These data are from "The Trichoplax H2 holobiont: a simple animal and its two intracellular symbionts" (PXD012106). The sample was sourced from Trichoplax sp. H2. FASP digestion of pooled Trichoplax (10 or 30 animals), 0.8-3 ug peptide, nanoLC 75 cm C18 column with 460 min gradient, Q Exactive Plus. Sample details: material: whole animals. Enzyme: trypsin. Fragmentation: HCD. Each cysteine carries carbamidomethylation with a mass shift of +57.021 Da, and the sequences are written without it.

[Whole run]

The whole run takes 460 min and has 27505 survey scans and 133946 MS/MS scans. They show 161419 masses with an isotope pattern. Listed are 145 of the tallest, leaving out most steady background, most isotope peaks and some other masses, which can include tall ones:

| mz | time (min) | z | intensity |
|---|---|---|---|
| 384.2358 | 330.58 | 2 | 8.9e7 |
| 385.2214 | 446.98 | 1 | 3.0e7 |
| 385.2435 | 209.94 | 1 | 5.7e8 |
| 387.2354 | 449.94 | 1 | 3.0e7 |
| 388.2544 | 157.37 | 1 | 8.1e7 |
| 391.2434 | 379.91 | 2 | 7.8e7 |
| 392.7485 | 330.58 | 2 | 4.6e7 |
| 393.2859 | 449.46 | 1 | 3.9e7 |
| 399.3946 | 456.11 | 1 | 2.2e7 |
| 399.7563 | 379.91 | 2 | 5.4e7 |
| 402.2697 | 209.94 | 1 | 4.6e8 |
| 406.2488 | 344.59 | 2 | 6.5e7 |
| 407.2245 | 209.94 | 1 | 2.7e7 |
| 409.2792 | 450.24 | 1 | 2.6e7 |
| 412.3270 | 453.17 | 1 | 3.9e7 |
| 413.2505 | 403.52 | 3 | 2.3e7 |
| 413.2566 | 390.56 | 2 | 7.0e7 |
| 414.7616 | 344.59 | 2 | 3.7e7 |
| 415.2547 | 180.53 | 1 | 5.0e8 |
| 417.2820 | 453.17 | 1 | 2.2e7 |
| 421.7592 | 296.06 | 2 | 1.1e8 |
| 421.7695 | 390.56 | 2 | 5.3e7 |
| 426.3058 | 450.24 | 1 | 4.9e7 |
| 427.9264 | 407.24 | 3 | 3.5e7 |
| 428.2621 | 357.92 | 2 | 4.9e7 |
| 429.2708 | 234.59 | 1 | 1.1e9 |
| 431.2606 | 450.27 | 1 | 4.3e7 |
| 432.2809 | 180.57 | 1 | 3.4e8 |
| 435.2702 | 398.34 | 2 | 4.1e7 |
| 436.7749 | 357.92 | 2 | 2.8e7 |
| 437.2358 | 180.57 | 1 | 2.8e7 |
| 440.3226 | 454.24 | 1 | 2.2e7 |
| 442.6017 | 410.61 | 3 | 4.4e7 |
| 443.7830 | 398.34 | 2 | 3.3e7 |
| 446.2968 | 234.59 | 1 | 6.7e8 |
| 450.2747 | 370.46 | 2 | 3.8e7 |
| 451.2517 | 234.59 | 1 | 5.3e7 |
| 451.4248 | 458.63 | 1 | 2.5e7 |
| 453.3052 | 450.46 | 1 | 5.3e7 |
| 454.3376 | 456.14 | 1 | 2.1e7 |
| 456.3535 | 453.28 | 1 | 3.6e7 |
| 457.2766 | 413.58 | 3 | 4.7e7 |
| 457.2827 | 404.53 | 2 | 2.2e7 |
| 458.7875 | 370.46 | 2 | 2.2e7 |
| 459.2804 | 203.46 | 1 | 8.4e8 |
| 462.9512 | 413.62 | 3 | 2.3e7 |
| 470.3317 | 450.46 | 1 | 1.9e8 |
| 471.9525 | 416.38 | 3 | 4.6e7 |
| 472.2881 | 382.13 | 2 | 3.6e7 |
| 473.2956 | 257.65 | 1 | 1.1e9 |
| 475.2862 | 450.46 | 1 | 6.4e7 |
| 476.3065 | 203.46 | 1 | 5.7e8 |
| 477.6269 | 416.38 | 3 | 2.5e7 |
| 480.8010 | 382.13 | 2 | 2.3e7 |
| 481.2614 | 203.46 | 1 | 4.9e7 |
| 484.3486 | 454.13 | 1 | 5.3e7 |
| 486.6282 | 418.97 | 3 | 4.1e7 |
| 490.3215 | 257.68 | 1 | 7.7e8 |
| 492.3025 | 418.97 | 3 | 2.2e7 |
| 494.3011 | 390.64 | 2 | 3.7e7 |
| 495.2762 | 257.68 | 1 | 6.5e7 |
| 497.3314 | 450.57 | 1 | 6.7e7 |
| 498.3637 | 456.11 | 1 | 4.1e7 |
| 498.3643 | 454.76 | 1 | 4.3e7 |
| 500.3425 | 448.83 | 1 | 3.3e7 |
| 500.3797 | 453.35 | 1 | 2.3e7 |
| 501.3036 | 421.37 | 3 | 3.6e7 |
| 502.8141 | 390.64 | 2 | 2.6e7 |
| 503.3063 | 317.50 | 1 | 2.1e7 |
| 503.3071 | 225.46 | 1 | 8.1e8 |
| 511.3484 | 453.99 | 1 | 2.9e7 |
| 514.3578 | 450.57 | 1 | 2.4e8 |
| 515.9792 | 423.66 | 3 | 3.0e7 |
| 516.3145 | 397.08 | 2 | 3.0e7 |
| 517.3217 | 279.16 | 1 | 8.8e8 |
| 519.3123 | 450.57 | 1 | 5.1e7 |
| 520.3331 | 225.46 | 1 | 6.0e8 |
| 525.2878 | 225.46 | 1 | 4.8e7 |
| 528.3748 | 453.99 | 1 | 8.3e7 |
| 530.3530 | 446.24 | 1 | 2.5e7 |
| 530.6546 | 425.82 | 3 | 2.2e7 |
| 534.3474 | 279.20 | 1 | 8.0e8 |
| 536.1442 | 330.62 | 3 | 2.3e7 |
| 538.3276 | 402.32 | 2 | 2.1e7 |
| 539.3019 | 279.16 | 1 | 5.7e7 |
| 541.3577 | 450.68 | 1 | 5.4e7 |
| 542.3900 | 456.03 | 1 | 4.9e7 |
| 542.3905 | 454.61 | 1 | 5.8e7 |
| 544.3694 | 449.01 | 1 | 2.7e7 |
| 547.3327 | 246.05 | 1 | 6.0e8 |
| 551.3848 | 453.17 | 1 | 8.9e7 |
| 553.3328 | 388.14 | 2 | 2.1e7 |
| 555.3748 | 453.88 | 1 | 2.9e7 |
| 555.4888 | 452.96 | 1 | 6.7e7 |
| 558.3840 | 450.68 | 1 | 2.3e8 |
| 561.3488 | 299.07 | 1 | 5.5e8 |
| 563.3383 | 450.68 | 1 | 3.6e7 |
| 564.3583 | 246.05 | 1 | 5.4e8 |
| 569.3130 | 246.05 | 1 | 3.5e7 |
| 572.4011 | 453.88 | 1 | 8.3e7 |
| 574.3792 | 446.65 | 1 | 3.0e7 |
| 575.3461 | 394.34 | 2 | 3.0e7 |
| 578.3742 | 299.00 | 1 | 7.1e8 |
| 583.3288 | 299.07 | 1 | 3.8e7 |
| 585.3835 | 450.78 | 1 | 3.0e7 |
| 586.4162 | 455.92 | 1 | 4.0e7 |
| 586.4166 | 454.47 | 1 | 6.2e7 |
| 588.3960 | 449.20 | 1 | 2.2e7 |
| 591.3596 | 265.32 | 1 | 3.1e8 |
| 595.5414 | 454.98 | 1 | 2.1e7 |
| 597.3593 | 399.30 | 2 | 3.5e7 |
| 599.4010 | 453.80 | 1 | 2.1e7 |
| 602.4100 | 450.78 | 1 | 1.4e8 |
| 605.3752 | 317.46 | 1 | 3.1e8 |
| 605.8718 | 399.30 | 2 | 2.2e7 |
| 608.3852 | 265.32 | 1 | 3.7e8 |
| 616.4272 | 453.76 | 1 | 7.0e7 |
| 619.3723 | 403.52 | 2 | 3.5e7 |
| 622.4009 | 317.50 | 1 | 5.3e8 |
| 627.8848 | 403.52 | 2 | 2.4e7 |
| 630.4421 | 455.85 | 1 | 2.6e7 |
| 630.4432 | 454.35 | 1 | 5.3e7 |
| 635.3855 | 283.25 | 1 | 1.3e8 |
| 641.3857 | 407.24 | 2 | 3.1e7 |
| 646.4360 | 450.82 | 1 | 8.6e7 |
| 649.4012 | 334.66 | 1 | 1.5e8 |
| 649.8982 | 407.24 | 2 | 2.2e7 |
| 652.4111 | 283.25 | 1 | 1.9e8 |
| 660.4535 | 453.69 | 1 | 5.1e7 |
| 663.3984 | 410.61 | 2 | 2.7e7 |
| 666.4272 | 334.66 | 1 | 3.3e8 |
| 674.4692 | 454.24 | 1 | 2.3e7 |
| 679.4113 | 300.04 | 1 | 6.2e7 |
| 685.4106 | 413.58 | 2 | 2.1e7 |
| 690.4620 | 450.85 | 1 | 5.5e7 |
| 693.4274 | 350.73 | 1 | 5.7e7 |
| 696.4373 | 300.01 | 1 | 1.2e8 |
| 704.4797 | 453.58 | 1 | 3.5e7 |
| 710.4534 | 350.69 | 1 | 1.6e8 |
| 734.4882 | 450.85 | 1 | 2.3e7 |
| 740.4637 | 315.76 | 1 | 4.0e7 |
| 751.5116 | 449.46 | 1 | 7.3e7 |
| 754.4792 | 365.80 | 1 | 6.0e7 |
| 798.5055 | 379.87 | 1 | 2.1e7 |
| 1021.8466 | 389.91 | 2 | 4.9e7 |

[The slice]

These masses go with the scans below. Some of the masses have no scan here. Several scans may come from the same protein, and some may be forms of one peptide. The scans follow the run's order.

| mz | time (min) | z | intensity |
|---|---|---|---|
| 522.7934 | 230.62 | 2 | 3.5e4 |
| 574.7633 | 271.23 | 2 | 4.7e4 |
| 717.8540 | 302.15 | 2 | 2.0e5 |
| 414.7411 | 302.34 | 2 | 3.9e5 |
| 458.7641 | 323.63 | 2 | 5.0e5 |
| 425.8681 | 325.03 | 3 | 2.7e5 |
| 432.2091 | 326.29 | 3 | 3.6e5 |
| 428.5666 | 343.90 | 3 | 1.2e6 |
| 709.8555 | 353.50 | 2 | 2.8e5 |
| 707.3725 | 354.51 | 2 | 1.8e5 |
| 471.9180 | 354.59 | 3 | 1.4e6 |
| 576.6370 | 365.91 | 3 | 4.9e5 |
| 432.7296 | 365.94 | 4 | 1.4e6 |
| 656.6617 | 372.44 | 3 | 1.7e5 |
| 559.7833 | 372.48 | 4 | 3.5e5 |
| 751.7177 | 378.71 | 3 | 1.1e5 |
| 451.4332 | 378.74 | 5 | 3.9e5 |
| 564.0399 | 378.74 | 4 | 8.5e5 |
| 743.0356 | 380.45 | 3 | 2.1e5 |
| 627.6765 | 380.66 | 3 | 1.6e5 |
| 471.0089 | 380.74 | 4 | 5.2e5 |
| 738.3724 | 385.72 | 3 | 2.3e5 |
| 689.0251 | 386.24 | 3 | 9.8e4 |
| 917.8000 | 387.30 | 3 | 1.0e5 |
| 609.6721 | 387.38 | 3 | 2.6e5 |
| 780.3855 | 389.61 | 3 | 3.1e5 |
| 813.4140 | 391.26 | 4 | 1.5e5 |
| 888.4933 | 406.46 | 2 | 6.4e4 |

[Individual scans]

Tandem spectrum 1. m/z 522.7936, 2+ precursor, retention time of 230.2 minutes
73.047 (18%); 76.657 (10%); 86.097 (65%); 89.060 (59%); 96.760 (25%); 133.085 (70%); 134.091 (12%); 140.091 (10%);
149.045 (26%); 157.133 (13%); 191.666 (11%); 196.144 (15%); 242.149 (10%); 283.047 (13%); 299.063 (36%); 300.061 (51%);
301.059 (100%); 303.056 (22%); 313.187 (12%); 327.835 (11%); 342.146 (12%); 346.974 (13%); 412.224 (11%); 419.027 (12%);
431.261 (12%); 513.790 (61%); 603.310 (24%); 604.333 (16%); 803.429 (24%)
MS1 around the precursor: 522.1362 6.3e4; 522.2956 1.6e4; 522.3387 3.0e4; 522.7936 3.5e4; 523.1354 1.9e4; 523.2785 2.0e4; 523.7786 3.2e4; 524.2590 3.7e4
Sequences that fit:
#1 QLAQSGAITR (0.90)
Source protein: glutathione transferase (TRIADDRAFT_63817, B3RU76, Trichoplax adhaerens)
Ion assignments: immonium L/I 86.097, precursor-H2O²⁺ 513.790, y8 803.429, y6 604.333, b3 313.187, b2 242.149

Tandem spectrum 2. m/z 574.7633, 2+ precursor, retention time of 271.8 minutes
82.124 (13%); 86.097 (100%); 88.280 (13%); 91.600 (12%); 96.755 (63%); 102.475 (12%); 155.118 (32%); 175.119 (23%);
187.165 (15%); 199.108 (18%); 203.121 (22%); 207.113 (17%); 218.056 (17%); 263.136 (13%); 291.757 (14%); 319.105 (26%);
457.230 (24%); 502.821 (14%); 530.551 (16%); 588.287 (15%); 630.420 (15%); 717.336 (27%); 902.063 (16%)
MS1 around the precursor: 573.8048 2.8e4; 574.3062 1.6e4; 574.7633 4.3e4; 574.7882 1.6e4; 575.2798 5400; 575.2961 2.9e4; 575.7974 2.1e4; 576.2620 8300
Sequences that fit:
#1 CGTLEMNPAR (0.99)
Source protein: UTP--glucose-1-phosphate uridylyltransferase (TRIADDRAFT_32175, B3SAK4, Trichoplax adhaerens)
Ion assignments: immonium L/I 86.097, y6 717.336, b3 319.105, y8-H2O²⁺ 457.230, y1 175.119, b2 218.056, y5 588.287

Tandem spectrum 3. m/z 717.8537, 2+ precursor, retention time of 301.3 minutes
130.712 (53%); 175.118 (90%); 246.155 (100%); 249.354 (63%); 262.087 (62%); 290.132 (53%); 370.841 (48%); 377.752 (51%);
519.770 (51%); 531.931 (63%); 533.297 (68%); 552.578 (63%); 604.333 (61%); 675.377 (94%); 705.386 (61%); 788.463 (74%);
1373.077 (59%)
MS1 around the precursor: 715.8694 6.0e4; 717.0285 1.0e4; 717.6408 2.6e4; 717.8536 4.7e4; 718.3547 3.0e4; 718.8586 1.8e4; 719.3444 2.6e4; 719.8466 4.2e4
Sequences that fit:
#1 NM[Oxidation]QQELAASLASR (0.99)
Source protein: F-actin-capping protein subunit beta (TRIADDRAFT_64014, B3RZI5, Trichoplax adhaerens)
Ion assignments: y7 675.377, y1 175.118, y8 788.463, y5 533.297, b2 262.087, y6 604.333

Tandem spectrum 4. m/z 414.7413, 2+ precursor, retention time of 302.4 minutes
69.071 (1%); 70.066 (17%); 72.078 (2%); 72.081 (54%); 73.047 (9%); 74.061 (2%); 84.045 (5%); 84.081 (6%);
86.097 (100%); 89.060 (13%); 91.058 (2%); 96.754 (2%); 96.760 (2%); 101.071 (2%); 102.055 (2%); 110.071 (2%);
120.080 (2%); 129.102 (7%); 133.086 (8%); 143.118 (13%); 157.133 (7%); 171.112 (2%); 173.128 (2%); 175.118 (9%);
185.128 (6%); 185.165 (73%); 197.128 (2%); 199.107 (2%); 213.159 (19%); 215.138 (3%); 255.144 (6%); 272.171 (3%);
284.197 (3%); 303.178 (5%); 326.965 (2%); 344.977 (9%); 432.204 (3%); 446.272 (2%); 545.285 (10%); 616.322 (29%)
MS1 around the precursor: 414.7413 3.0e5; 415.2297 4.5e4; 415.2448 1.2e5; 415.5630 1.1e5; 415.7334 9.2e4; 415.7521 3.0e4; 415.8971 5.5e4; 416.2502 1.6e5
Sequences that fit:
#1 VIALCPR (0.99)
Source protein: Enoyl reductase (ER) domain-containing protein (TRIADDRAFT_38130, B3S5J1, Trichoplax adhaerens)
Ion assignments: immonium L/I 86.097, a2 185.165, immonium V 72.081, y5 616.322, b2 213.159, immonium P 70.066, y4 545.285, y1 175.118, int IA-CO 157.133, int IA 185.128, y2-NH3 255.144, y2 272.171, y3 432.204, b3 284.197

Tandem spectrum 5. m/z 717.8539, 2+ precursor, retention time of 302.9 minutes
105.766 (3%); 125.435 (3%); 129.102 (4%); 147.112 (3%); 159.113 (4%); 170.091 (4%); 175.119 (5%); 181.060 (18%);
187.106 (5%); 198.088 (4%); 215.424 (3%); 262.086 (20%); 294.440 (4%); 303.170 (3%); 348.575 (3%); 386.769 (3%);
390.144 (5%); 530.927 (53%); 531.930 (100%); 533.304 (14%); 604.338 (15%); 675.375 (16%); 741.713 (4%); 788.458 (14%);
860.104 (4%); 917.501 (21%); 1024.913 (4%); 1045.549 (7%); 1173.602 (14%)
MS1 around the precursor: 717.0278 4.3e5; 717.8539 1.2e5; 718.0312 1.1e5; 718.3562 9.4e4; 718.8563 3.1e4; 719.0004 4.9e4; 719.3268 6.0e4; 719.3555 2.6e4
Same precursor as scan 3, but 2 min later. Recurring here: that scan's b2, y1, y5, y6, y7 and y8.
Sequences that fit:
#1 NM[Oxidation]QQELAASLASR (0.99)
Source protein: F-actin-capping protein subunit beta (TRIADDRAFT_64014, B3RZI5, Trichoplax adhaerens)
Ion assignments: y9 917.501, b2 262.086, y7 675.375, y6 604.338, y8 788.458, y11 1173.602, y5 533.304, y10 1045.549, y1 175.119, b3 390.144, b2-CH4SO 198.088

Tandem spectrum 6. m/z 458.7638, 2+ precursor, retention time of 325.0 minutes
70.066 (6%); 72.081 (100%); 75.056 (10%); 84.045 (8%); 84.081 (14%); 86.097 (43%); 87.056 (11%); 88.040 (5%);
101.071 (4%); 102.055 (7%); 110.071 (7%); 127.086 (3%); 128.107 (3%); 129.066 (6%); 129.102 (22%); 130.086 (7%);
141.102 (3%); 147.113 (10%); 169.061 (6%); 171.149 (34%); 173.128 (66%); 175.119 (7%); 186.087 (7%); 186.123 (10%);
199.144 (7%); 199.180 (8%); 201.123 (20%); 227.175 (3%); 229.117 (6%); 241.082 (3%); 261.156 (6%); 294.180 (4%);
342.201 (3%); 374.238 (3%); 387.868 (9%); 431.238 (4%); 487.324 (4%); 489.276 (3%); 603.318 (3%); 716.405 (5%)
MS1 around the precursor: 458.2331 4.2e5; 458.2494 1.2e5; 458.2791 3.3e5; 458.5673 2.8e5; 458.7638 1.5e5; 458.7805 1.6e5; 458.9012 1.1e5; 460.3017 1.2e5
Sequences that fit:
#1 SILNLNSR (0.98)
Source protein: F-actin-capping protein subunit beta (TRIADDRAFT_64014, B3RZI5, Trichoplax adhaerens)
Ion assignments: a2 173.128, immonium L/I 86.097, b2 201.123, immonium N 87.056, y1 175.119, y6 716.405, y5 603.318, y4 489.276

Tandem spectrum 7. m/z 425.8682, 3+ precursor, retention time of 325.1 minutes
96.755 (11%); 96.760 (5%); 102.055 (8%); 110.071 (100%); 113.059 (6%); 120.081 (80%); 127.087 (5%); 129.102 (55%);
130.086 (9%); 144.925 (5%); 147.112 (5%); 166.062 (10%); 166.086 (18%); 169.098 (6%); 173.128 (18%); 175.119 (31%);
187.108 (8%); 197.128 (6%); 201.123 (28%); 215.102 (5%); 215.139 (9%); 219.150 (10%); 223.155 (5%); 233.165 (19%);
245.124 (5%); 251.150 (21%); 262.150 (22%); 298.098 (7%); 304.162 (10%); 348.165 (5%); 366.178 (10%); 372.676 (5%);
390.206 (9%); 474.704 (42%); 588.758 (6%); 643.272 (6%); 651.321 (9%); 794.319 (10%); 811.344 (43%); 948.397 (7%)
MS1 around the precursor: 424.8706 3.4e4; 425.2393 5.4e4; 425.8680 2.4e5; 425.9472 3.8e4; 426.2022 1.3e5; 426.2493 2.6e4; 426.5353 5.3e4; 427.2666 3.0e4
Sequences that fit:
#1 VDIHCFNQSR (0.99)
Source protein: UTP--glucose-1-phosphate uridylyltransferase (TRIADDRAFT_32175, B3SAK4, Trichoplax adhaerens)
Ion assignments: immonium H 110.071, immonium F 120.081, y6 811.344, y7²⁺ 474.704, y1 175.119, y2 262.150, int IH 251.150, y6-NH3 794.319, y3 390.206, y5 651.321, a2 187.108, y7 948.397, y9²⁺ 588.758, y2-NH3 245.124, b2 215.102, int IH-CO 223.155

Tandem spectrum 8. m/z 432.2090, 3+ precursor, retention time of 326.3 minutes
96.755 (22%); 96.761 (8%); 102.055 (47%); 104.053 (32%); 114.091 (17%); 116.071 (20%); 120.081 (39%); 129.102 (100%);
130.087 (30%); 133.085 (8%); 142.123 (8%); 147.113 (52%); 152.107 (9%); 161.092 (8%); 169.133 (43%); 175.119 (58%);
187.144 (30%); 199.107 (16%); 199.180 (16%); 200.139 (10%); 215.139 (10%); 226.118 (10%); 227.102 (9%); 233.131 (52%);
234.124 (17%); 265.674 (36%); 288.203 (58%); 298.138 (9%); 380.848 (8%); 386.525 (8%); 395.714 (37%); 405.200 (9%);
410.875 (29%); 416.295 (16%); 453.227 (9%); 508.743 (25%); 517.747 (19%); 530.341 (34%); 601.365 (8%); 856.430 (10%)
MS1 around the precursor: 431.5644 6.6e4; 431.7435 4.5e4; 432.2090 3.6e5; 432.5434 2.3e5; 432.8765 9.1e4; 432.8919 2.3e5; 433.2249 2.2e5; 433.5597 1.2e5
Sequences that fit:
#1 M[Oxidation]IEDMENKIR (0.99)
Source protein: F-actin-capping protein subunit beta (TRIADDRAFT_64014, B3RZI5, Trichoplax adhaerens)
Ion assignments: y1 175.119, y2 288.203, a2 233.131, immonium E 102.055, y6²⁺ 395.714, y4²⁺ 265.674, y4 530.341, immonium M 104.053, precursor-CH4SO³⁺ 410.875, y8-H2O²⁺ 508.743, y8²⁺ 517.747, y3 416.295, y3-NH3²⁺ 200.139, y7²⁺ 453.227

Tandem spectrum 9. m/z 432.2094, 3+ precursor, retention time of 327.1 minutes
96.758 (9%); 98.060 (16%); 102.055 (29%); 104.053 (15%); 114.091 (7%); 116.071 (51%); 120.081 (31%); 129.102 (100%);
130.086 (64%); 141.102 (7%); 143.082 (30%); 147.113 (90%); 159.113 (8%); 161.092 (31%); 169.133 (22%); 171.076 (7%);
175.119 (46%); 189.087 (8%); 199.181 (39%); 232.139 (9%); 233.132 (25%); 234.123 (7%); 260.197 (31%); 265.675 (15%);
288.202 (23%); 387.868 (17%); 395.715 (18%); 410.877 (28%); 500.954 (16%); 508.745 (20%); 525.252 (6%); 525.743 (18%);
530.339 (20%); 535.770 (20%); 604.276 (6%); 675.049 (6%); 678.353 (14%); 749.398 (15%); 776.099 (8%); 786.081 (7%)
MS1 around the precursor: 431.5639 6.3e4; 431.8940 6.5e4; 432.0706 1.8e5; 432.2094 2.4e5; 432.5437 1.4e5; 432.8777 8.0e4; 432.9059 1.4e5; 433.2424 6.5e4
Sequences that fit:
#1 MIEDM[Oxidation]ENKIR (0.45)
#2 M[Oxidation]IEDMENKIR (0.45)
Source protein: F-actin-capping protein subunit beta (TRIADDRAFT_64014, B3RZI5, Trichoplax adhaerens)
Ion assignments under the best match: y1 175.119, immonium E 102.055, precursor-CH4SO³⁺ 410.877, y2 288.202, y4 530.339, y8²⁺ 525.743, y4²⁺ 265.675, immonium M 104.053

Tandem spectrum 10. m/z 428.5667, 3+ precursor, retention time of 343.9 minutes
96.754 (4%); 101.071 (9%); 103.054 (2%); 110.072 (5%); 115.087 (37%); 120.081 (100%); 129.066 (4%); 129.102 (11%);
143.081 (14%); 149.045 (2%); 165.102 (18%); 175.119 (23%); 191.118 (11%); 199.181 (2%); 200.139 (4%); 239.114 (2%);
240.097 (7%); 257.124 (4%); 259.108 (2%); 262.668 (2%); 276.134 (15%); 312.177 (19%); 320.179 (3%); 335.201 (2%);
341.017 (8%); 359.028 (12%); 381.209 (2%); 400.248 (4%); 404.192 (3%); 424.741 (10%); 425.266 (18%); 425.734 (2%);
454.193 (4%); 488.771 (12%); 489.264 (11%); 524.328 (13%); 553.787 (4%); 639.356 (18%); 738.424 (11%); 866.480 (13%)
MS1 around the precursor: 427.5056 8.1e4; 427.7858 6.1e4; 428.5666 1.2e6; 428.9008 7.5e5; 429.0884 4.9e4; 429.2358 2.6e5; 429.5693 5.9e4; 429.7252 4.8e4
Sequences that fit:
#1 AAFQQVDVIHR (0.99)
Source protein: Dipeptidase (TRIADDRAFT_63860, B3RVF6, Trichoplax adhaerens)
Ion assignments: immonium F 120.081, a2 115.087, y1 175.119, y2 312.177, y5 639.356, y3 425.266, int FQ 276.134, b2 143.081, y7 866.480, y4 524.328, y8-H2O²⁺ 488.771, y6 738.424, y8-NH3²⁺ 489.264, y7-H2O²⁺ 424.741, immonium Q 101.071, immonium H 110.072, int QQ 257.124, y5²⁺ 320.179, int FQQ 404.192, y4²⁺ 262.668, y9³⁺ 381.209

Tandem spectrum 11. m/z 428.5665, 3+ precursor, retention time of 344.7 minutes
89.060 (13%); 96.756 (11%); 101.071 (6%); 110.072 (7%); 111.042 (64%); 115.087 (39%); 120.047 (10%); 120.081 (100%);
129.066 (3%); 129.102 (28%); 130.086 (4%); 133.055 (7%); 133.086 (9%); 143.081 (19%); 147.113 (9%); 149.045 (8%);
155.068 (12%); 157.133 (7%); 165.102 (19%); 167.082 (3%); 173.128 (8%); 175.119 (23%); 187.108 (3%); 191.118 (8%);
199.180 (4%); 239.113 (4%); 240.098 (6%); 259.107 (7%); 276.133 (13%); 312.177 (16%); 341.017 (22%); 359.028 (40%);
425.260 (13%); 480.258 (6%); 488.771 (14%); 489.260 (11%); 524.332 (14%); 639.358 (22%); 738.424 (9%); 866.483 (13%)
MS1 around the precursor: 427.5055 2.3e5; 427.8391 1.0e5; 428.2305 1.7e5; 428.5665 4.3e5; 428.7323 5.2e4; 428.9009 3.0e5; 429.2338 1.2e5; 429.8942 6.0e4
Same precursor as scan 10. Shared peaks include that scan's b2, y1, y2, y3, y4, y5, y6 and y7.
Sequences that fit:
#1 AAFQQVDVIHR (0.99)
Source protein: Dipeptidase (TRIADDRAFT_63860, B3RVF6, Trichoplax adhaerens)
Ion assignments: immonium F 120.081, a2 115.087, y1 175.119, y5 639.358, b2 143.081, y2 312.177, y8-H2O²⁺ 488.771, y4 524.332, y3 425.260, y7 866.483, int FQ 276.133, y8-NH3²⁺ 489.260, y6 738.424, immonium H 110.072, immonium Q 101.071

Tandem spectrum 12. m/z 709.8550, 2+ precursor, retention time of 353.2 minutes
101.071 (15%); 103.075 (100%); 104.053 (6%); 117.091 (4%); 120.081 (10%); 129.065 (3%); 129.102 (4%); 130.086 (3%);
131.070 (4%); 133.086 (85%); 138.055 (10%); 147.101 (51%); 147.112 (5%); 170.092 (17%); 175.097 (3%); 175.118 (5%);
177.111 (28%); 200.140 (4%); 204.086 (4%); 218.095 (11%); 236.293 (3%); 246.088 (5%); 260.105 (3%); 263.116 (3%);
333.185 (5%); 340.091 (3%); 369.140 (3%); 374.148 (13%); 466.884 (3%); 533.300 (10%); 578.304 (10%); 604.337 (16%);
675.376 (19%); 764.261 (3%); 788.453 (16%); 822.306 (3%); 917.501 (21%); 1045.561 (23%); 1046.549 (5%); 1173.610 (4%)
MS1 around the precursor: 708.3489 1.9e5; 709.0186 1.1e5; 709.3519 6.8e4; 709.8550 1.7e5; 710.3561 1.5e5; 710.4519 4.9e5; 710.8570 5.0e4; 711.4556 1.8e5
Compared with scan 3, this peptide measures about 16.00 Da lighter. Shared peaks include that scan's y1, y5, y6, y7 and y8. Shifted by that mass: that scan's b2 to 246.088.
Sequences that fit:
#1 NMQQELAASLASR (0.99)
Source protein: F-actin-capping protein subunit beta (TRIADDRAFT_64014, B3RZI5, Trichoplax adhaerens)
Ion assignments: y10 1045.561, y9 917.501, y7 675.376, y6 604.337, y8 788.453, immonium Q 101.071, b3 374.148, a2 218.095, y11-H2O²⁺ 578.304, y5 533.300, immonium M 104.053, b2 246.088, y1 175.118, y3 333.185, y11 1173.610

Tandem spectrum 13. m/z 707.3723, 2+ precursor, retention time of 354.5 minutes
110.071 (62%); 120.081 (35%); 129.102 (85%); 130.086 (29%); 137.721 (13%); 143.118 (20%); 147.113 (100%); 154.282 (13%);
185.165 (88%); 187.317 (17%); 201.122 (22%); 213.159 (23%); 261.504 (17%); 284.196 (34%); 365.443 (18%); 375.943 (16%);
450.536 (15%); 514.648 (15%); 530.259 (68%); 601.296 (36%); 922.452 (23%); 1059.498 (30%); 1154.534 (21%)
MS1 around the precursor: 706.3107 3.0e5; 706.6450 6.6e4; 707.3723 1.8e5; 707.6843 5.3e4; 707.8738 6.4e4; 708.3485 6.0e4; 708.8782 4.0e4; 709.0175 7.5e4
Sequences that fit:
#1 LVAAHFEADEAIK (0.99)
Source protein: Uncharacterized protein (TRIADDRAFT_63110, B3RW74, Trichoplax adhaerens)
Ion assignments: y1 147.113, a2 185.165, y1-H2O 129.102, y9²⁺ 530.259, immonium H 110.071, y11²⁺ 601.296, immonium F 120.081, b3 284.196, y1-NH3 130.086, b2 213.159, y8 922.452

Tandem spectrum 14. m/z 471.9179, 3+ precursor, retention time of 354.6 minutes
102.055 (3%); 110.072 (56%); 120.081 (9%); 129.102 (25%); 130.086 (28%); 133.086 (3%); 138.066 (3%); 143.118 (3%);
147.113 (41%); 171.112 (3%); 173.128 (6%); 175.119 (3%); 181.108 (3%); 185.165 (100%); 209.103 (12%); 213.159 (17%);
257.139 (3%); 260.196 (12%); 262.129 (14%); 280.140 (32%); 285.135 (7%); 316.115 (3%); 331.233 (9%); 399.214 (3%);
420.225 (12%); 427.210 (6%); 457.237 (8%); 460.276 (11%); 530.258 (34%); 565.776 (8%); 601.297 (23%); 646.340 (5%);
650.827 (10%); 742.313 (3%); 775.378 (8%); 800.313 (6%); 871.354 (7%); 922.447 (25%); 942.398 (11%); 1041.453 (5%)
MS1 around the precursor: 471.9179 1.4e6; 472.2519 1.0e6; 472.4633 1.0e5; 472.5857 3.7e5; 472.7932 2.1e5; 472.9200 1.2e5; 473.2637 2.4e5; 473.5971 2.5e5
The same neutral mass as scan 13, in a different charge state and at about the same time. Shared peaks include that scan's b2, y1, y8, y9²⁺ and y11²⁺.
Sequences that fit:
#1 LVAAHFEADEAIK (0.99)
Source protein: Uncharacterized protein (TRIADDRAFT_63110, B3RW74, Trichoplax adhaerens)
Ion assignments: a2 185.165, immonium H 110.072, y1 147.113, y9²⁺ 530.258, int AAH 280.140, y1-NH3 130.086, y8 922.447, y1-H2O 129.102, y11²⁺ 601.297, b2 213.159, b8²⁺ 420.225, int AH 209.103, y2 260.196, y4 460.276, y12²⁺ 650.827, y3 331.233, immonium F 120.081, y7 775.378, y10²⁺ 565.776, int HF 285.135, int AAHF 427.210, y6 646.340, int VA 171.112, int AH-CO 181.108, int HF-CO 257.139, int VA-CO 143.118, int EAD 316.115, immonium E 102.055

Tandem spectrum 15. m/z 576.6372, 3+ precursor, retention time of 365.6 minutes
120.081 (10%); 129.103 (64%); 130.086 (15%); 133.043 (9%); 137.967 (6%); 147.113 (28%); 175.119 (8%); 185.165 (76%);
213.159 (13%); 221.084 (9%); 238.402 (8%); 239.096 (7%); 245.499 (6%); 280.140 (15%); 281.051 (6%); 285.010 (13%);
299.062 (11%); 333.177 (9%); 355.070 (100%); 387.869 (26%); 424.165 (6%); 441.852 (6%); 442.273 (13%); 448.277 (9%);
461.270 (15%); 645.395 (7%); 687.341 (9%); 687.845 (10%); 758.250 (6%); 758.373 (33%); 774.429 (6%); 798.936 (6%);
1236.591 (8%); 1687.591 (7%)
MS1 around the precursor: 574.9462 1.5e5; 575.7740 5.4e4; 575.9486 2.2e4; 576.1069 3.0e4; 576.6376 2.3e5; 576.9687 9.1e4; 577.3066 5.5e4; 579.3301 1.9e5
Against scan 14, this peptide measures about 314.16 Da heavier. Shared peaks include that scan's b2 and y1. Moved by the same mass, divided by the ion's charge: scan 14's y3 to 645.395 (y6 here), y4 to 774.429 (y7 here), y8 to 1236.591 (y11 here), y9²⁺ to 687.341 (y12²⁺ here), y11²⁺ to 758.373 (y14²⁺ here).
Sequences that fit:
#1 LVAAHFEADEAIKADK (0.99)
Source protein: Uncharacterized protein (TRIADDRAFT_63110, B3RW74, Trichoplax adhaerens)
Ion assignments: a2 185.165, y1-H2O 129.103, y14²⁺ 758.373, y1 147.113, y4 461.270, y1-NH3 130.086, int AAH 280.140, b2 213.159, immonium F 120.081, y12²⁺ M+1 687.845, y3 333.177, y12²⁺ 687.341, y11 1236.591, y6 645.395, y7 774.429

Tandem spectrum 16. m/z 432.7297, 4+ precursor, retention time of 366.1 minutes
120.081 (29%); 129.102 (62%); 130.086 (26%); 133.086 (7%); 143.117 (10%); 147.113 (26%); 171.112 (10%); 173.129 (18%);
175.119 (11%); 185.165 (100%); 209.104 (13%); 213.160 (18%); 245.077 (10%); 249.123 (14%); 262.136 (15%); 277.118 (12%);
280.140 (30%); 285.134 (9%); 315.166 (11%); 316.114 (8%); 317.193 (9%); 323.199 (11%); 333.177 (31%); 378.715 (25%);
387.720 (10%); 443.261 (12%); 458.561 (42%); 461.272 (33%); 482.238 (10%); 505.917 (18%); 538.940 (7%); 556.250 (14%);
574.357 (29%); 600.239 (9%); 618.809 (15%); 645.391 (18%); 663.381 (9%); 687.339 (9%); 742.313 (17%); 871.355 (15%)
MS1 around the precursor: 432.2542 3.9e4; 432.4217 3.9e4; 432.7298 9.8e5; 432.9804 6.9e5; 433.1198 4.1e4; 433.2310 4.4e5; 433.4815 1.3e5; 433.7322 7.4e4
The same neutral mass as scan 15, in a different charge state. The peaks in common include scan 15's b2, y1, y3, y4, y6 and y12²⁺.
Sequences that fit:
#1 LVAAHFEADEAIKADK (0.99)
Source protein: Uncharacterized protein (TRIADDRAFT_63110, B3RW74, Trichoplax adhaerens)
Ion assignments: a2 185.165, y1-H2O 129.102, y12³⁺ 458.561, y4 461.272, y3 333.177, int AAH 280.140, y5 574.357, immonium F 120.081, y1 147.113, y1-NH3 130.086, y7-H2O²⁺ 378.715, y6 645.391, y14³⁺ 505.917, b2 213.160, y2 262.136, y11²⁺ 618.809, int FE-CO 249.123, int AH 209.104, y4-H2O 443.261, int FE 277.118, y3-H2O 315.166, y6²⁺ 323.199, y13³⁺ 482.238, int VA 171.112, y7²⁺ 387.720, int DE 245.077, int VA-CO 143.117, int HF 285.134, y12²⁺ 687.339, int EAD 316.114, y15³⁺ 538.940

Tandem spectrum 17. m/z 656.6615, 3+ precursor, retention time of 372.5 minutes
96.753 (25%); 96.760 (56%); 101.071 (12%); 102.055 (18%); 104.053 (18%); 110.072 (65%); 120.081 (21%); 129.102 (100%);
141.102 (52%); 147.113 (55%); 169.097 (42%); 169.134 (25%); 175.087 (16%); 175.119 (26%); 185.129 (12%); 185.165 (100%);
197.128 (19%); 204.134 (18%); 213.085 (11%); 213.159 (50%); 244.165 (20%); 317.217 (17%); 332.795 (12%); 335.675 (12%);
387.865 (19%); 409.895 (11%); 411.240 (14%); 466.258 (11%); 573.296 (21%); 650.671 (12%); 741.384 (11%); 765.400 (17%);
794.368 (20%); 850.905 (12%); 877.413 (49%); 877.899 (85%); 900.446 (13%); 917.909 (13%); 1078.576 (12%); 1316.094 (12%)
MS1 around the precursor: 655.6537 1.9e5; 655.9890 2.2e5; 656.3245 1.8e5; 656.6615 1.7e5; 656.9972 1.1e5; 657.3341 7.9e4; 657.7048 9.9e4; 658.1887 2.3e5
Sequences that fit:
#1 APVIFSHSSAEATCVHVR (0.90)
Source protein: Dipeptidase (TRIADDRAFT_63860, B3RVF6, Trichoplax adhaerens)
Ion assignments: immonium H 110.072, a2 141.102, b2 169.097, y1 175.119, immonium F 120.081, y14²⁺ 794.368, immonium E 102.055, y3 411.240, y16²⁺ 900.446, y15²⁺ 850.905, y5²⁺ 335.675

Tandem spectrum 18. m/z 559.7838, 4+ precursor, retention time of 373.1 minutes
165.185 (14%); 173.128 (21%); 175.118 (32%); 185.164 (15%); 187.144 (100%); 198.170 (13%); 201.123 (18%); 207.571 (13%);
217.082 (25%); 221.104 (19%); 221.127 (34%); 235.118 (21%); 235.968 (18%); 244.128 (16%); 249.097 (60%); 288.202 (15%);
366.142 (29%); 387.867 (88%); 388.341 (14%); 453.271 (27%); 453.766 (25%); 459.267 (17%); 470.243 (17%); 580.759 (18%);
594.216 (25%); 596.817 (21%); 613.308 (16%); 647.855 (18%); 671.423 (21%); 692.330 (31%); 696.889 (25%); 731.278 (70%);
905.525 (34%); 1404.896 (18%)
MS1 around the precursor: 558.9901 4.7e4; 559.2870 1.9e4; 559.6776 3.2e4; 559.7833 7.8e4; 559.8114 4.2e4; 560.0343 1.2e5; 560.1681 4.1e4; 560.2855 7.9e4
Sequences that fit:
#1 [Gln->pyro-Glu]-QHETDHIVTDATPHIVNIGR (0.90)
Source protein: F-actin-capping protein subunit beta (TRIADDRAFT_64014, B3RZI5, Trichoplax adhaerens)
Ion assignments: b6 731.278, b2 249.097, y8 905.525, y1 175.118, b6²⁺ 366.142, y8²⁺ 453.271, y13²⁺ 696.889, int TD 217.082, b5 594.216, int VT-CO 173.128, int PH 235.118, y6 671.423, y11²⁺ 596.817, a2 221.104, int VT 201.123, y4 459.267

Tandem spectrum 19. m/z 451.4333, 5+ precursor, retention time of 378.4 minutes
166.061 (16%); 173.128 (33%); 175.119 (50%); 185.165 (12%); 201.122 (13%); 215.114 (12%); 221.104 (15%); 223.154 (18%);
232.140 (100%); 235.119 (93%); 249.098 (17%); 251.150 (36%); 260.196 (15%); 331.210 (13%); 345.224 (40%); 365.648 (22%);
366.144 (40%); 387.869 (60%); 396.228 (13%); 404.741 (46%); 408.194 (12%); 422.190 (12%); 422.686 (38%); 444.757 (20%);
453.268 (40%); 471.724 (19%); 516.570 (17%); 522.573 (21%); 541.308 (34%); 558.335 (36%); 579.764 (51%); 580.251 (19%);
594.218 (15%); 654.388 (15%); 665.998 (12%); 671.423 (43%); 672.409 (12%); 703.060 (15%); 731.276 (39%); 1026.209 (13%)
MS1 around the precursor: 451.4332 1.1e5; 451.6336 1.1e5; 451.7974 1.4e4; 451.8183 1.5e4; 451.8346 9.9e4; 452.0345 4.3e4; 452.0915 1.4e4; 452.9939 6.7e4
Relative to scan 18, the neutral mass is about 17.02 Da heavier. Shared peaks include that scan's y1, y6 and y8²⁺.
Sequences that fit:
#1 QHETDHIVTDATPHIVNIGR (0.90)
Source protein: F-actin-capping protein subunit beta (TRIADDRAFT_64014, B3RZI5, Trichoplax adhaerens)
Ion assignments: y2 232.140, int PH 235.119, b10-H2O²⁺ 579.764, y1 175.119, y7²⁺ 404.741, y6 671.423, b6-NH3²⁺ 366.144, y8²⁺ 453.268, y3 345.224, b6-NH3 731.276, b7-NH3²⁺ 422.686, y5 558.335, int HI 251.150, y5-NH3 541.308, int VT-CO 173.128, b6-H2O²⁺ 365.648, y8-NH3²⁺ 444.757, b10-NH3²⁺ 580.251, b8-H2O²⁺ 471.724, int HI-CO 223.154, b2-NH3 249.098, b5-NH3 594.218, y6-NH3 654.388, y7-NH3²⁺ 396.228, int VT 201.122, b7-H2O²⁺ 422.190, y2-NH3 215.114

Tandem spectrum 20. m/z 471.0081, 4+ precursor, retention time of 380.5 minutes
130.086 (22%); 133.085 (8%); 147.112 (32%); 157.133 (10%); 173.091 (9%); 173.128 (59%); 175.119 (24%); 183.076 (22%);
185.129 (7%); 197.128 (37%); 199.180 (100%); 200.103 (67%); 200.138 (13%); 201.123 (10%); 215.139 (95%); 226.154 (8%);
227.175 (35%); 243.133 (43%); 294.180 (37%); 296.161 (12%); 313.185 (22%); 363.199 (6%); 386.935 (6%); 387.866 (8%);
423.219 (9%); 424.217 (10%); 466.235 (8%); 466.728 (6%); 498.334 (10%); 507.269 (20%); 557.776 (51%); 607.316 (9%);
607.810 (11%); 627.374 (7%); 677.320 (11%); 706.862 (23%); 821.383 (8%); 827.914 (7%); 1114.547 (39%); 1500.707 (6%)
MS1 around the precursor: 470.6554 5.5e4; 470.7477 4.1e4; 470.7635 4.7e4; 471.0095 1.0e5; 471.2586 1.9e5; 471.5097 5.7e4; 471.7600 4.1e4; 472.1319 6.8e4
Sequences that fit:
#1 LLEIAQVPKDHVDEFK (0.90)
Source protein: UTP--glucose-1-phosphate uridylyltransferase (TRIADDRAFT_32175, B3SAK4, Trichoplax adhaerens)
Ion assignments: a2 199.180, y9²⁺ 557.776, y9 1114.547, y2 294.180, b2 227.175, y1 147.112, y12²⁺ 706.862, int IAQ 313.185, y1-NH3 130.086, y10²⁺ 607.316, y3 423.219, y14²⁺ 827.914

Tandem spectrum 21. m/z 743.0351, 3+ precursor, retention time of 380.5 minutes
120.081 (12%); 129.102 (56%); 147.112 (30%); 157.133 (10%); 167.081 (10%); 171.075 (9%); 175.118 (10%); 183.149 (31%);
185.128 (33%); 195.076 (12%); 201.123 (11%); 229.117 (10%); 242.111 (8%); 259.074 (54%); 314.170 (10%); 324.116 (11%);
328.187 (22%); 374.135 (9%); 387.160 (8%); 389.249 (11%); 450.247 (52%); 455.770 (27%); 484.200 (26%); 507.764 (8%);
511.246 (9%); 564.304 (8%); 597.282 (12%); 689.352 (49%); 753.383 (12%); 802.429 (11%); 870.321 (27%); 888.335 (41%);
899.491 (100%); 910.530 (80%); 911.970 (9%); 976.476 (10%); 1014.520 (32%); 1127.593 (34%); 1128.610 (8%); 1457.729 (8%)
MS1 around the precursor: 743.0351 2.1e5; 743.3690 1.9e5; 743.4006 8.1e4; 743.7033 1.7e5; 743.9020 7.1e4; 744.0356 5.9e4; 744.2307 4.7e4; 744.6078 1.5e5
Sequences that fit:
#1 QM[Oxidation]EPDGVDLVLDPLGAGDNKK (0.90)
Source protein: Enoyl reductase (ER) domain-containing protein (TRIADDRAFT_38130, B3S5J1, Trichoplax adhaerens)
Ion assignments: y9 899.491, y1-H2O 129.102, b2-NH3 259.074, y9²⁺ 450.247, y7 689.352, b8 888.335, y11 1127.593, y10 1014.520, y1 147.112, b8-H2O 870.321, int PDGVD 484.200, int VDL 328.187, int PDGVDL 597.282, y3 389.249, y8 802.429, int DL-CO 201.123, int DL 229.117, int M[Oxidation]EP 374.135, int PLGAGD 511.246, y18²⁺ 911.970, y11²⁺ 564.304, y10²⁺ 507.764

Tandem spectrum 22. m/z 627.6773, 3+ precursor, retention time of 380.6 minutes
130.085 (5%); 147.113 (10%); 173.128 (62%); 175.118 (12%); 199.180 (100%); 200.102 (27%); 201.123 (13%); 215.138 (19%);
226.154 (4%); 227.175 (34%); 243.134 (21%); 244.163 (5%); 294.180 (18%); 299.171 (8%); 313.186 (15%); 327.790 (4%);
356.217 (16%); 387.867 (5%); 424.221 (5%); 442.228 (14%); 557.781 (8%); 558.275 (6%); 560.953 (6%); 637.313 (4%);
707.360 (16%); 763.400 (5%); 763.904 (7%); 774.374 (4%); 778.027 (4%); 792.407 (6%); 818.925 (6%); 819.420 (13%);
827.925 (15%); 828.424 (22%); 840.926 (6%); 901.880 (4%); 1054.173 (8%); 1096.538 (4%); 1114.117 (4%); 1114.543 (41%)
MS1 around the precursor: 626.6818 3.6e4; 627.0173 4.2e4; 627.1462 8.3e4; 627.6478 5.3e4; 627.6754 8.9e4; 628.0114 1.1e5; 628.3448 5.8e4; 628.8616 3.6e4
The same neutral mass as scan 20, in a different charge state and at about the same time. Shared peaks include scan 20's b2, y1, y2, y9, y9²⁺ and y14²⁺.
Sequences that fit:
#1 LLEIAQVPKDHVDEFK (0.90)
Source protein: UTP--glucose-1-phosphate uridylyltransferase (TRIADDRAFT_32175, B3SAK4, Trichoplax adhaerens)
Ion assignments: a2 199.180, y9 1114.543, b2 227.175, int AQ 200.102, y14²⁺ M+1 828.424, int LE 243.134, int LE-CO 215.138, y2 294.180, b3 356.217, y14²⁺ 827.925, int IAQ 313.186, int EIAQ 442.228, y14-NH3²⁺ 819.420, y1 147.113, y9²⁺ 557.781, int AQV 299.171, y13²⁺ M+1 763.904, y14-H2O²⁺ 818.925, y13²⁺ 763.400, y1-NH3 130.085, int PK 226.154, y5 637.313, y6 774.374, y9-H2O 1096.538

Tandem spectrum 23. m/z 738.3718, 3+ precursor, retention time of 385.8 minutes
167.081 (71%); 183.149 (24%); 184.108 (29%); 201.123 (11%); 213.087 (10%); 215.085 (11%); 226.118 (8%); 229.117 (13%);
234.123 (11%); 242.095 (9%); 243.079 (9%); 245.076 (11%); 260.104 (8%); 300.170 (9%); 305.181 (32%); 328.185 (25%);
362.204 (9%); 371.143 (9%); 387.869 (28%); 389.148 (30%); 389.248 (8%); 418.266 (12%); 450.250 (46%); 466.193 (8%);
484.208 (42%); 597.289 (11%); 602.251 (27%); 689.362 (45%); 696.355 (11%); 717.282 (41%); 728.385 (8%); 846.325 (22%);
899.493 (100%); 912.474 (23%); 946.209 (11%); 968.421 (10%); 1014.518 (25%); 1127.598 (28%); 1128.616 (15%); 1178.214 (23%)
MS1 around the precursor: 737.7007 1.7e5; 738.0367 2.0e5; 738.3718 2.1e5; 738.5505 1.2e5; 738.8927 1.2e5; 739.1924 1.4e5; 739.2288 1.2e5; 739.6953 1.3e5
Sequences that fit:
#1 QMEPDGVDLVLDPLGAGDNKK as its M+2 isotope (0.90)
Source protein: Enoyl reductase (ER) domain-containing protein (TRIADDRAFT_38130, B3S5J1, Trichoplax adhaerens)
Ion assignments: y9 899.493, y9²⁺ 450.250, y7 689.362, b3 389.148, y11 1127.598, y10 1014.518, int VDL 328.185, int PDGVDL 597.289, b2-NH3 243.079, b3-H2O 371.143, b2-H2O 242.095, b2 260.104, y3 389.248

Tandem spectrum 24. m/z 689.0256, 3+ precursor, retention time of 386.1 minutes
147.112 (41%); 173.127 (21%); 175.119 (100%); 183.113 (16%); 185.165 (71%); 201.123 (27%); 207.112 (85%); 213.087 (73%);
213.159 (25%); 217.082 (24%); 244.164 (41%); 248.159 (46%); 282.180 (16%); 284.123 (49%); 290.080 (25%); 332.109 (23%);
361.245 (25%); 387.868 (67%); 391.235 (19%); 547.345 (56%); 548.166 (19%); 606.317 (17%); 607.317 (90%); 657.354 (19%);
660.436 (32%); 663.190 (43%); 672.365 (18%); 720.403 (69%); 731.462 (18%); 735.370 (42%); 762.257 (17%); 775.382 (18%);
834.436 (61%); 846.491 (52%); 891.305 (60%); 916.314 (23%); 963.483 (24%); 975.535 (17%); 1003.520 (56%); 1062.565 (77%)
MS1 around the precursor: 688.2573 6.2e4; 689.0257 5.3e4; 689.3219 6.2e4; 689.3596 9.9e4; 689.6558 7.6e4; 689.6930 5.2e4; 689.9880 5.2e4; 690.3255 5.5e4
Sequences that fit:
#1 LHDQLLPDAVEVETNFPK (0.99)
Source protein: Uncharacterized protein (TRIADDRAFT_31903, B3SA54, Trichoplax adhaerens)
Ion assignments: b5 607.317, y9 1062.565, b6 720.403, y7 834.436, b9 1003.520, int PDA 284.123, y6 735.370, y2 244.164, y1 147.112, y8 963.483, y3 391.235, y5 606.317
Likely also present: CEEEDVEISEDALSVLTK/3 at m/z 689.32, with y2 248.159, b2 290.080, y3 361.245, y5 547.345, b4 548.166, b5 663.190, y7 731.462, b6 762.257, y8 846.491, b7 891.305, y9 975.535

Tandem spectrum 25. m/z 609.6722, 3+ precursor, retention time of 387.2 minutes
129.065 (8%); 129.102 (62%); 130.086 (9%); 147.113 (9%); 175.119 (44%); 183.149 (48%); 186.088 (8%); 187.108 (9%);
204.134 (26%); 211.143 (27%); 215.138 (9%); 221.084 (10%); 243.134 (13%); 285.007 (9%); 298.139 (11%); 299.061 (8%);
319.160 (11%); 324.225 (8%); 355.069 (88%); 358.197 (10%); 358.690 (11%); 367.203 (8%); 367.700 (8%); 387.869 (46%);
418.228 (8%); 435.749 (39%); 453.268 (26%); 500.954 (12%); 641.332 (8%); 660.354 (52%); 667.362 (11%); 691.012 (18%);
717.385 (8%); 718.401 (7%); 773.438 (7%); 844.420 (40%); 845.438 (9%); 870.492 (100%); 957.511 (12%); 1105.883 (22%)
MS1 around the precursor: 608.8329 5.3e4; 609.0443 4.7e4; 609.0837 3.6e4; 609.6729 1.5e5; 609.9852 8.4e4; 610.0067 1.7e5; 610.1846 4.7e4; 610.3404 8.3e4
Sequences that fit:
#1 AGSKAPFGQLPILEVDGK (0.99)
Source protein: Uncharacterized protein (TRIADDRAFT_63110, B3RW74, Trichoplax adhaerens)
Ion assignments: y8 870.492, y1-H2O 129.102, y6 660.354, b9 844.420, y8²⁺ 435.749, int PILE 453.268, y2 204.134, b10 957.511, int PILEVD 667.362, y3 319.160, b8²⁺ 358.690, y1 147.113, y1-NH3 130.086, y2-NH3 187.108, int LPI 324.225, y4 418.228, b2 129.065, b7-H2O 641.332, y7 773.438

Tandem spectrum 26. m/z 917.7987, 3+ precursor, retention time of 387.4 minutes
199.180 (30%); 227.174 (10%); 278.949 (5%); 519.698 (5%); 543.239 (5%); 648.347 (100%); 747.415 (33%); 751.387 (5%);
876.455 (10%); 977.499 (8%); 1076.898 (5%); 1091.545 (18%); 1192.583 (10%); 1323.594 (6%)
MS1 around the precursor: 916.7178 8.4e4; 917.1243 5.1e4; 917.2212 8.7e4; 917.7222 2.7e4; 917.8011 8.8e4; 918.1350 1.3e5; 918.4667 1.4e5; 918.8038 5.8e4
Sequences that fit:
#1 IINDEALSKFDAIETNTEVPFQTR (0.90)
Source protein: Presequence protease, mitochondrial (TRIADDRAFT_25744, B3RYN5, Trichoplax adhaerens)
Ion assignments: y5 648.347, y6 747.415, a2 199.180, y9 1091.545, y7 876.455, b2 227.174, y10 1192.583, y8 977.499, b7-H2O 751.387

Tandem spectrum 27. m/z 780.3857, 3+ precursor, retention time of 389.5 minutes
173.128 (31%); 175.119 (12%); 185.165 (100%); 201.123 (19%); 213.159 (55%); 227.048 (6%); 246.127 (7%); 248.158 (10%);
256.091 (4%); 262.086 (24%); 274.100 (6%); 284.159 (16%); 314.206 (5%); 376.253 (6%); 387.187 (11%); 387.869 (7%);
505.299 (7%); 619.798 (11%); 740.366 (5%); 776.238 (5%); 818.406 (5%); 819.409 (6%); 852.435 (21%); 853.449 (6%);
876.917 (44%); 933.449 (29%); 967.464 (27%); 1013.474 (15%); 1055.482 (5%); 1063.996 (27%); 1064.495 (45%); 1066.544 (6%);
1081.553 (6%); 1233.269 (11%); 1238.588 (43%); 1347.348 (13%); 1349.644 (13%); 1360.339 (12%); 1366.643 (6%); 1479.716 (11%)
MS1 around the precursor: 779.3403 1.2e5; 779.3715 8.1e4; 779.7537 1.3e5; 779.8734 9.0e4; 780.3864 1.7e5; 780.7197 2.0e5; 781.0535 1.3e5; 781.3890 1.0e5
Sequences that fit:
#1 LVTCLGSELQGDVDAFEEKTK (0.99)
Source protein: AD domain-containing protein (TRIADDRAFT_63807, B3RQN9, Trichoplax adhaerens)
Ion assignments: a2 185.165, b2 213.159, y19²⁺ M+1 1064.495, y16²⁺ 876.917, y11 1238.588, int VT-CO 173.128, y17²⁺ 933.449, y19²⁺ 1063.996, y8 967.464, int TC 262.086, y7 852.435, int VT 201.123, y18²⁺ 1013.474, int EEK 387.187, y11²⁺ 619.798, y13 1479.716, y2 248.158, y4 505.299, y12 1366.643, y9 1066.544, int GSE 274.100, y3 376.253, b3 314.206, y19-NH3²⁺ 1055.482, y13²⁺ 740.366, int GSE-H2O 256.091

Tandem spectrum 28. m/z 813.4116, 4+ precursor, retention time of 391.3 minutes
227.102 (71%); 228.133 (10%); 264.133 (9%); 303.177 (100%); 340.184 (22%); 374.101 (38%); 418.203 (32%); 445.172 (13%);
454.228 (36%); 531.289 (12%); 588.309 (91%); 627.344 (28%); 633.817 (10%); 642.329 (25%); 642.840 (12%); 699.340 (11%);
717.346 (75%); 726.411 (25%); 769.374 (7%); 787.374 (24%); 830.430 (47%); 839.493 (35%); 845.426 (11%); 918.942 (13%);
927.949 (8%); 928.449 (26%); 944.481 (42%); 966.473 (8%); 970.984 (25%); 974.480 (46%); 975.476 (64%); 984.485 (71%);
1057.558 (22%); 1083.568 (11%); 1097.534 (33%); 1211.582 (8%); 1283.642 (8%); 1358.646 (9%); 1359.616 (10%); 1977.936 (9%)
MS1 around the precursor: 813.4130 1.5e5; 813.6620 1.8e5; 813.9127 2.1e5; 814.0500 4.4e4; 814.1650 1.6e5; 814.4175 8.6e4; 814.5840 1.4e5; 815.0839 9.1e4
Sequences that fit:
#1 LREIDVIEDCDKSPPSLPELNLEGIDQR (0.99)
Source protein: AD domain-containing protein (TRIADDRAFT_63807, B3RQN9, Trichoplax adhaerens)
Ion assignments: y2 303.177, y5 588.309, y6 717.346, int PE 227.102, b17²⁺ 984.485, b17-H2O²⁺ 975.476, y7 830.430, y8 944.481, int PELN 454.228, b7 839.493, b19²⁺ 1097.534, y3 418.203, b5 627.344, b6 726.411, y11²⁺ 642.329, b13²⁺ 787.374, int LPE 340.184, y9 1057.558, b16-H2O²⁺ 918.942, y4 531.289, b22³⁺ 845.426, y6-H2O 699.340, b9 1083.568, y11-NH3²⁺ 633.817, int LN 228.133, b16²⁺ 927.949, y11 1283.642

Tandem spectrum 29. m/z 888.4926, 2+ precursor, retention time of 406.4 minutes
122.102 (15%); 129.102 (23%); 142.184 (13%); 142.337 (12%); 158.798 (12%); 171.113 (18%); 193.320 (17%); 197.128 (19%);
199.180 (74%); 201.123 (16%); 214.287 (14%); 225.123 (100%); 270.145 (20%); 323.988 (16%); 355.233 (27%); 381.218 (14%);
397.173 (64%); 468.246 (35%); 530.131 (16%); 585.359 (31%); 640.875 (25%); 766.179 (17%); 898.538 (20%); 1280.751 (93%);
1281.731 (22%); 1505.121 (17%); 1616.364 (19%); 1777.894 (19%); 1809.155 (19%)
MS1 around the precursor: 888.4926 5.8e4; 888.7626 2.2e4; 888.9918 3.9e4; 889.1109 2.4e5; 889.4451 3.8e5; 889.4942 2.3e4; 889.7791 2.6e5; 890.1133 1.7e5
Sequences that fit:
#1 [Gln->pyro-Glu]-QLDGVPTAIEALPEIVK (0.90)
Source protein: (S)-2-hydroxy-acid oxidase (TRIADDRAFT_50780, B3S6M3, Trichoplax adhaerens)
Ion assignments: b2 225.123, y12 1280.751, b4 397.173, y5 585.359, y12²⁺ 640.875, y1-H2O 129.102, int PTA 270.145, y8 898.538, a2 197.128

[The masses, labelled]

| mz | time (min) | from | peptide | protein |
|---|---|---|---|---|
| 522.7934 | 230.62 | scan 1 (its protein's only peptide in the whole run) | QLAQSGAITR | glutathione transferase (B3RU76) (rests on one peptide) |
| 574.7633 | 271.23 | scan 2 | CGTLEMNPAR | UTP--glucose-1-phosphate uridylyltransferase (B3SAK4) |
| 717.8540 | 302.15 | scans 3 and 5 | NM[Oxidation]QQELAASLASR | F-actin-capping protein subunit beta (B3RZI5) |
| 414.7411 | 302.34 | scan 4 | VIALCPR | Enoyl reductase (ER) domain-containing protein (B3S5J1) |
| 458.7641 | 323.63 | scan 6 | SILNLNSR | F-actin-capping protein subunit beta (B3RZI5) |
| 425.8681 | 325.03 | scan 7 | VDIHCFNQSR | UTP--glucose-1-phosphate uridylyltransferase (B3SAK4) |
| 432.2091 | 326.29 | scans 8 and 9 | M[Oxidation]IEDMENKIR | F-actin-capping protein subunit beta (B3RZI5) |
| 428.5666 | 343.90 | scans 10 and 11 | AAFQQVDVIHR | Dipeptidase (B3RVF6) |
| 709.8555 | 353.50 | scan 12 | NMQQELAASLASR | F-actin-capping protein subunit beta (B3RZI5) |
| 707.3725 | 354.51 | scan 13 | LVAAHFEADEAIK | Uncharacterized protein (B3RW74) |
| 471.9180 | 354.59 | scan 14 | LVAAHFEADEAIK | Uncharacterized protein (B3RW74) |
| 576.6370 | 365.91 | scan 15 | LVAAHFEADEAIKADK | Uncharacterized protein (B3RW74) |
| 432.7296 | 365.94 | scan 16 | LVAAHFEADEAIKADK | Uncharacterized protein (B3RW74) |
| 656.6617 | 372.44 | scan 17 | APVIFSHSSAEATCVHVR | Dipeptidase (B3RVF6) |
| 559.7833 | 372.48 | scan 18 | [Gln->pyro-Glu]-QHETDHIVTDATPHIVNIGR | F-actin-capping protein subunit beta (B3RZI5) |
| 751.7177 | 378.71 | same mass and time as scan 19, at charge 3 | QHETDHIVTDATPHIVNIGR | F-actin-capping protein subunit beta (B3RZI5) |
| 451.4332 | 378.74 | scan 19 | QHETDHIVTDATPHIVNIGR | F-actin-capping protein subunit beta (B3RZI5) |
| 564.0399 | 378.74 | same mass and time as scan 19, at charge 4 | QHETDHIVTDATPHIVNIGR | F-actin-capping protein subunit beta (B3RZI5) |
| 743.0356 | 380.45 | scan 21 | QM[Oxidation]EPDGVDLVLDPLGAGDNKK | Enoyl reductase (ER) domain-containing protein (B3S5J1) |
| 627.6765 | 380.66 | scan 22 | LLEIAQVPKDHVDEFK | UTP--glucose-1-phosphate uridylyltransferase (B3SAK4) |
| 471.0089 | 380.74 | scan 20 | LLEIAQVPKDHVDEFK | UTP--glucose-1-phosphate uridylyltransferase (B3SAK4) |
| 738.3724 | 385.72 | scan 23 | QMEPDGVDLVLDPLGAGDNKK as its M+2 isotope | Enoyl reductase (ER) domain-containing protein (B3S5J1) |
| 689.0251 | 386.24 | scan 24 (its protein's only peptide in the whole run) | LHDQLLPDAVEVETNFPK | Uncharacterized protein (B3SA54) (rests on one peptide) |
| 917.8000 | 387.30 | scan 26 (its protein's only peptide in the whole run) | IINDEALSKFDAIETNTEVPFQTR | Presequence protease, mitochondrial (B3RYN5) (rests on one peptide) |
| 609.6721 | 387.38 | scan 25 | AGSKAPFGQLPILEVDGK | Uncharacterized protein (B3RW74) |
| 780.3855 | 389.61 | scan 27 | LVTCLGSELQGDVDAFEEKTK | AD domain-containing protein (B3RQN9) |
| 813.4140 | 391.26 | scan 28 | LREIDVIEDCDKSPPSLPELNLEGIDQR | AD domain-containing protein (B3RQN9) |
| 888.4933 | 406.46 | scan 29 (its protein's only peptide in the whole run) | [Gln->pyro-Glu]-QLDGVPTAIEALPEIVK | (S)-2-hydroxy-acid oxidase (B3S6M3) (rests on one peptide) |

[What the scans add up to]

- Scans 2, 7, 20 and 22: 3 peptides of UTP--glucose-1-phosphate uridylyltransferase (TRIADDRAFT_32175, B3SAK4, Trichoplax adhaerens). These scans cover residues 172-181, 290-305 and 400-409 of its 495 residues.
- Scans 3, 5, 6, 8, 9, 12, 18 and 19: 4 peptides of F-actin-capping protein subunit beta (TRIADDRAFT_64014, B3RZI5, Trichoplax adhaerens). These scans cover residues 213-242, 262-269 and 274-286 of its 291 residues.
- Scans 4, 21 and 23: 2 peptides of Enoyl reductase (ER) domain-containing protein (TRIADDRAFT_38130, B3S5J1, Trichoplax adhaerens). These scans cover residues 92-98 and 209-229 of its 354 residues.
- Scans 10, 11 and 17: 2 peptides of Dipeptidase (TRIADDRAFT_63860, B3RVF6, Trichoplax adhaerens). These scans cover residues 102-112 and 233-250 of its 387 residues.
- Scans 13, 14, 15, 16 and 25: 3 peptides of Uncharacterized protein (TRIADDRAFT_63110, B3RW74, Trichoplax adhaerens). These scans cover residues 44-61 and 104-119 of its 205 residues.
- Scans 27 and 28: 2 peptides of AD domain-containing protein (TRIADDRAFT_63807, B3RQN9, Trichoplax adhaerens). These scans cover residues 33-53 and 77-104 of its 190 residues.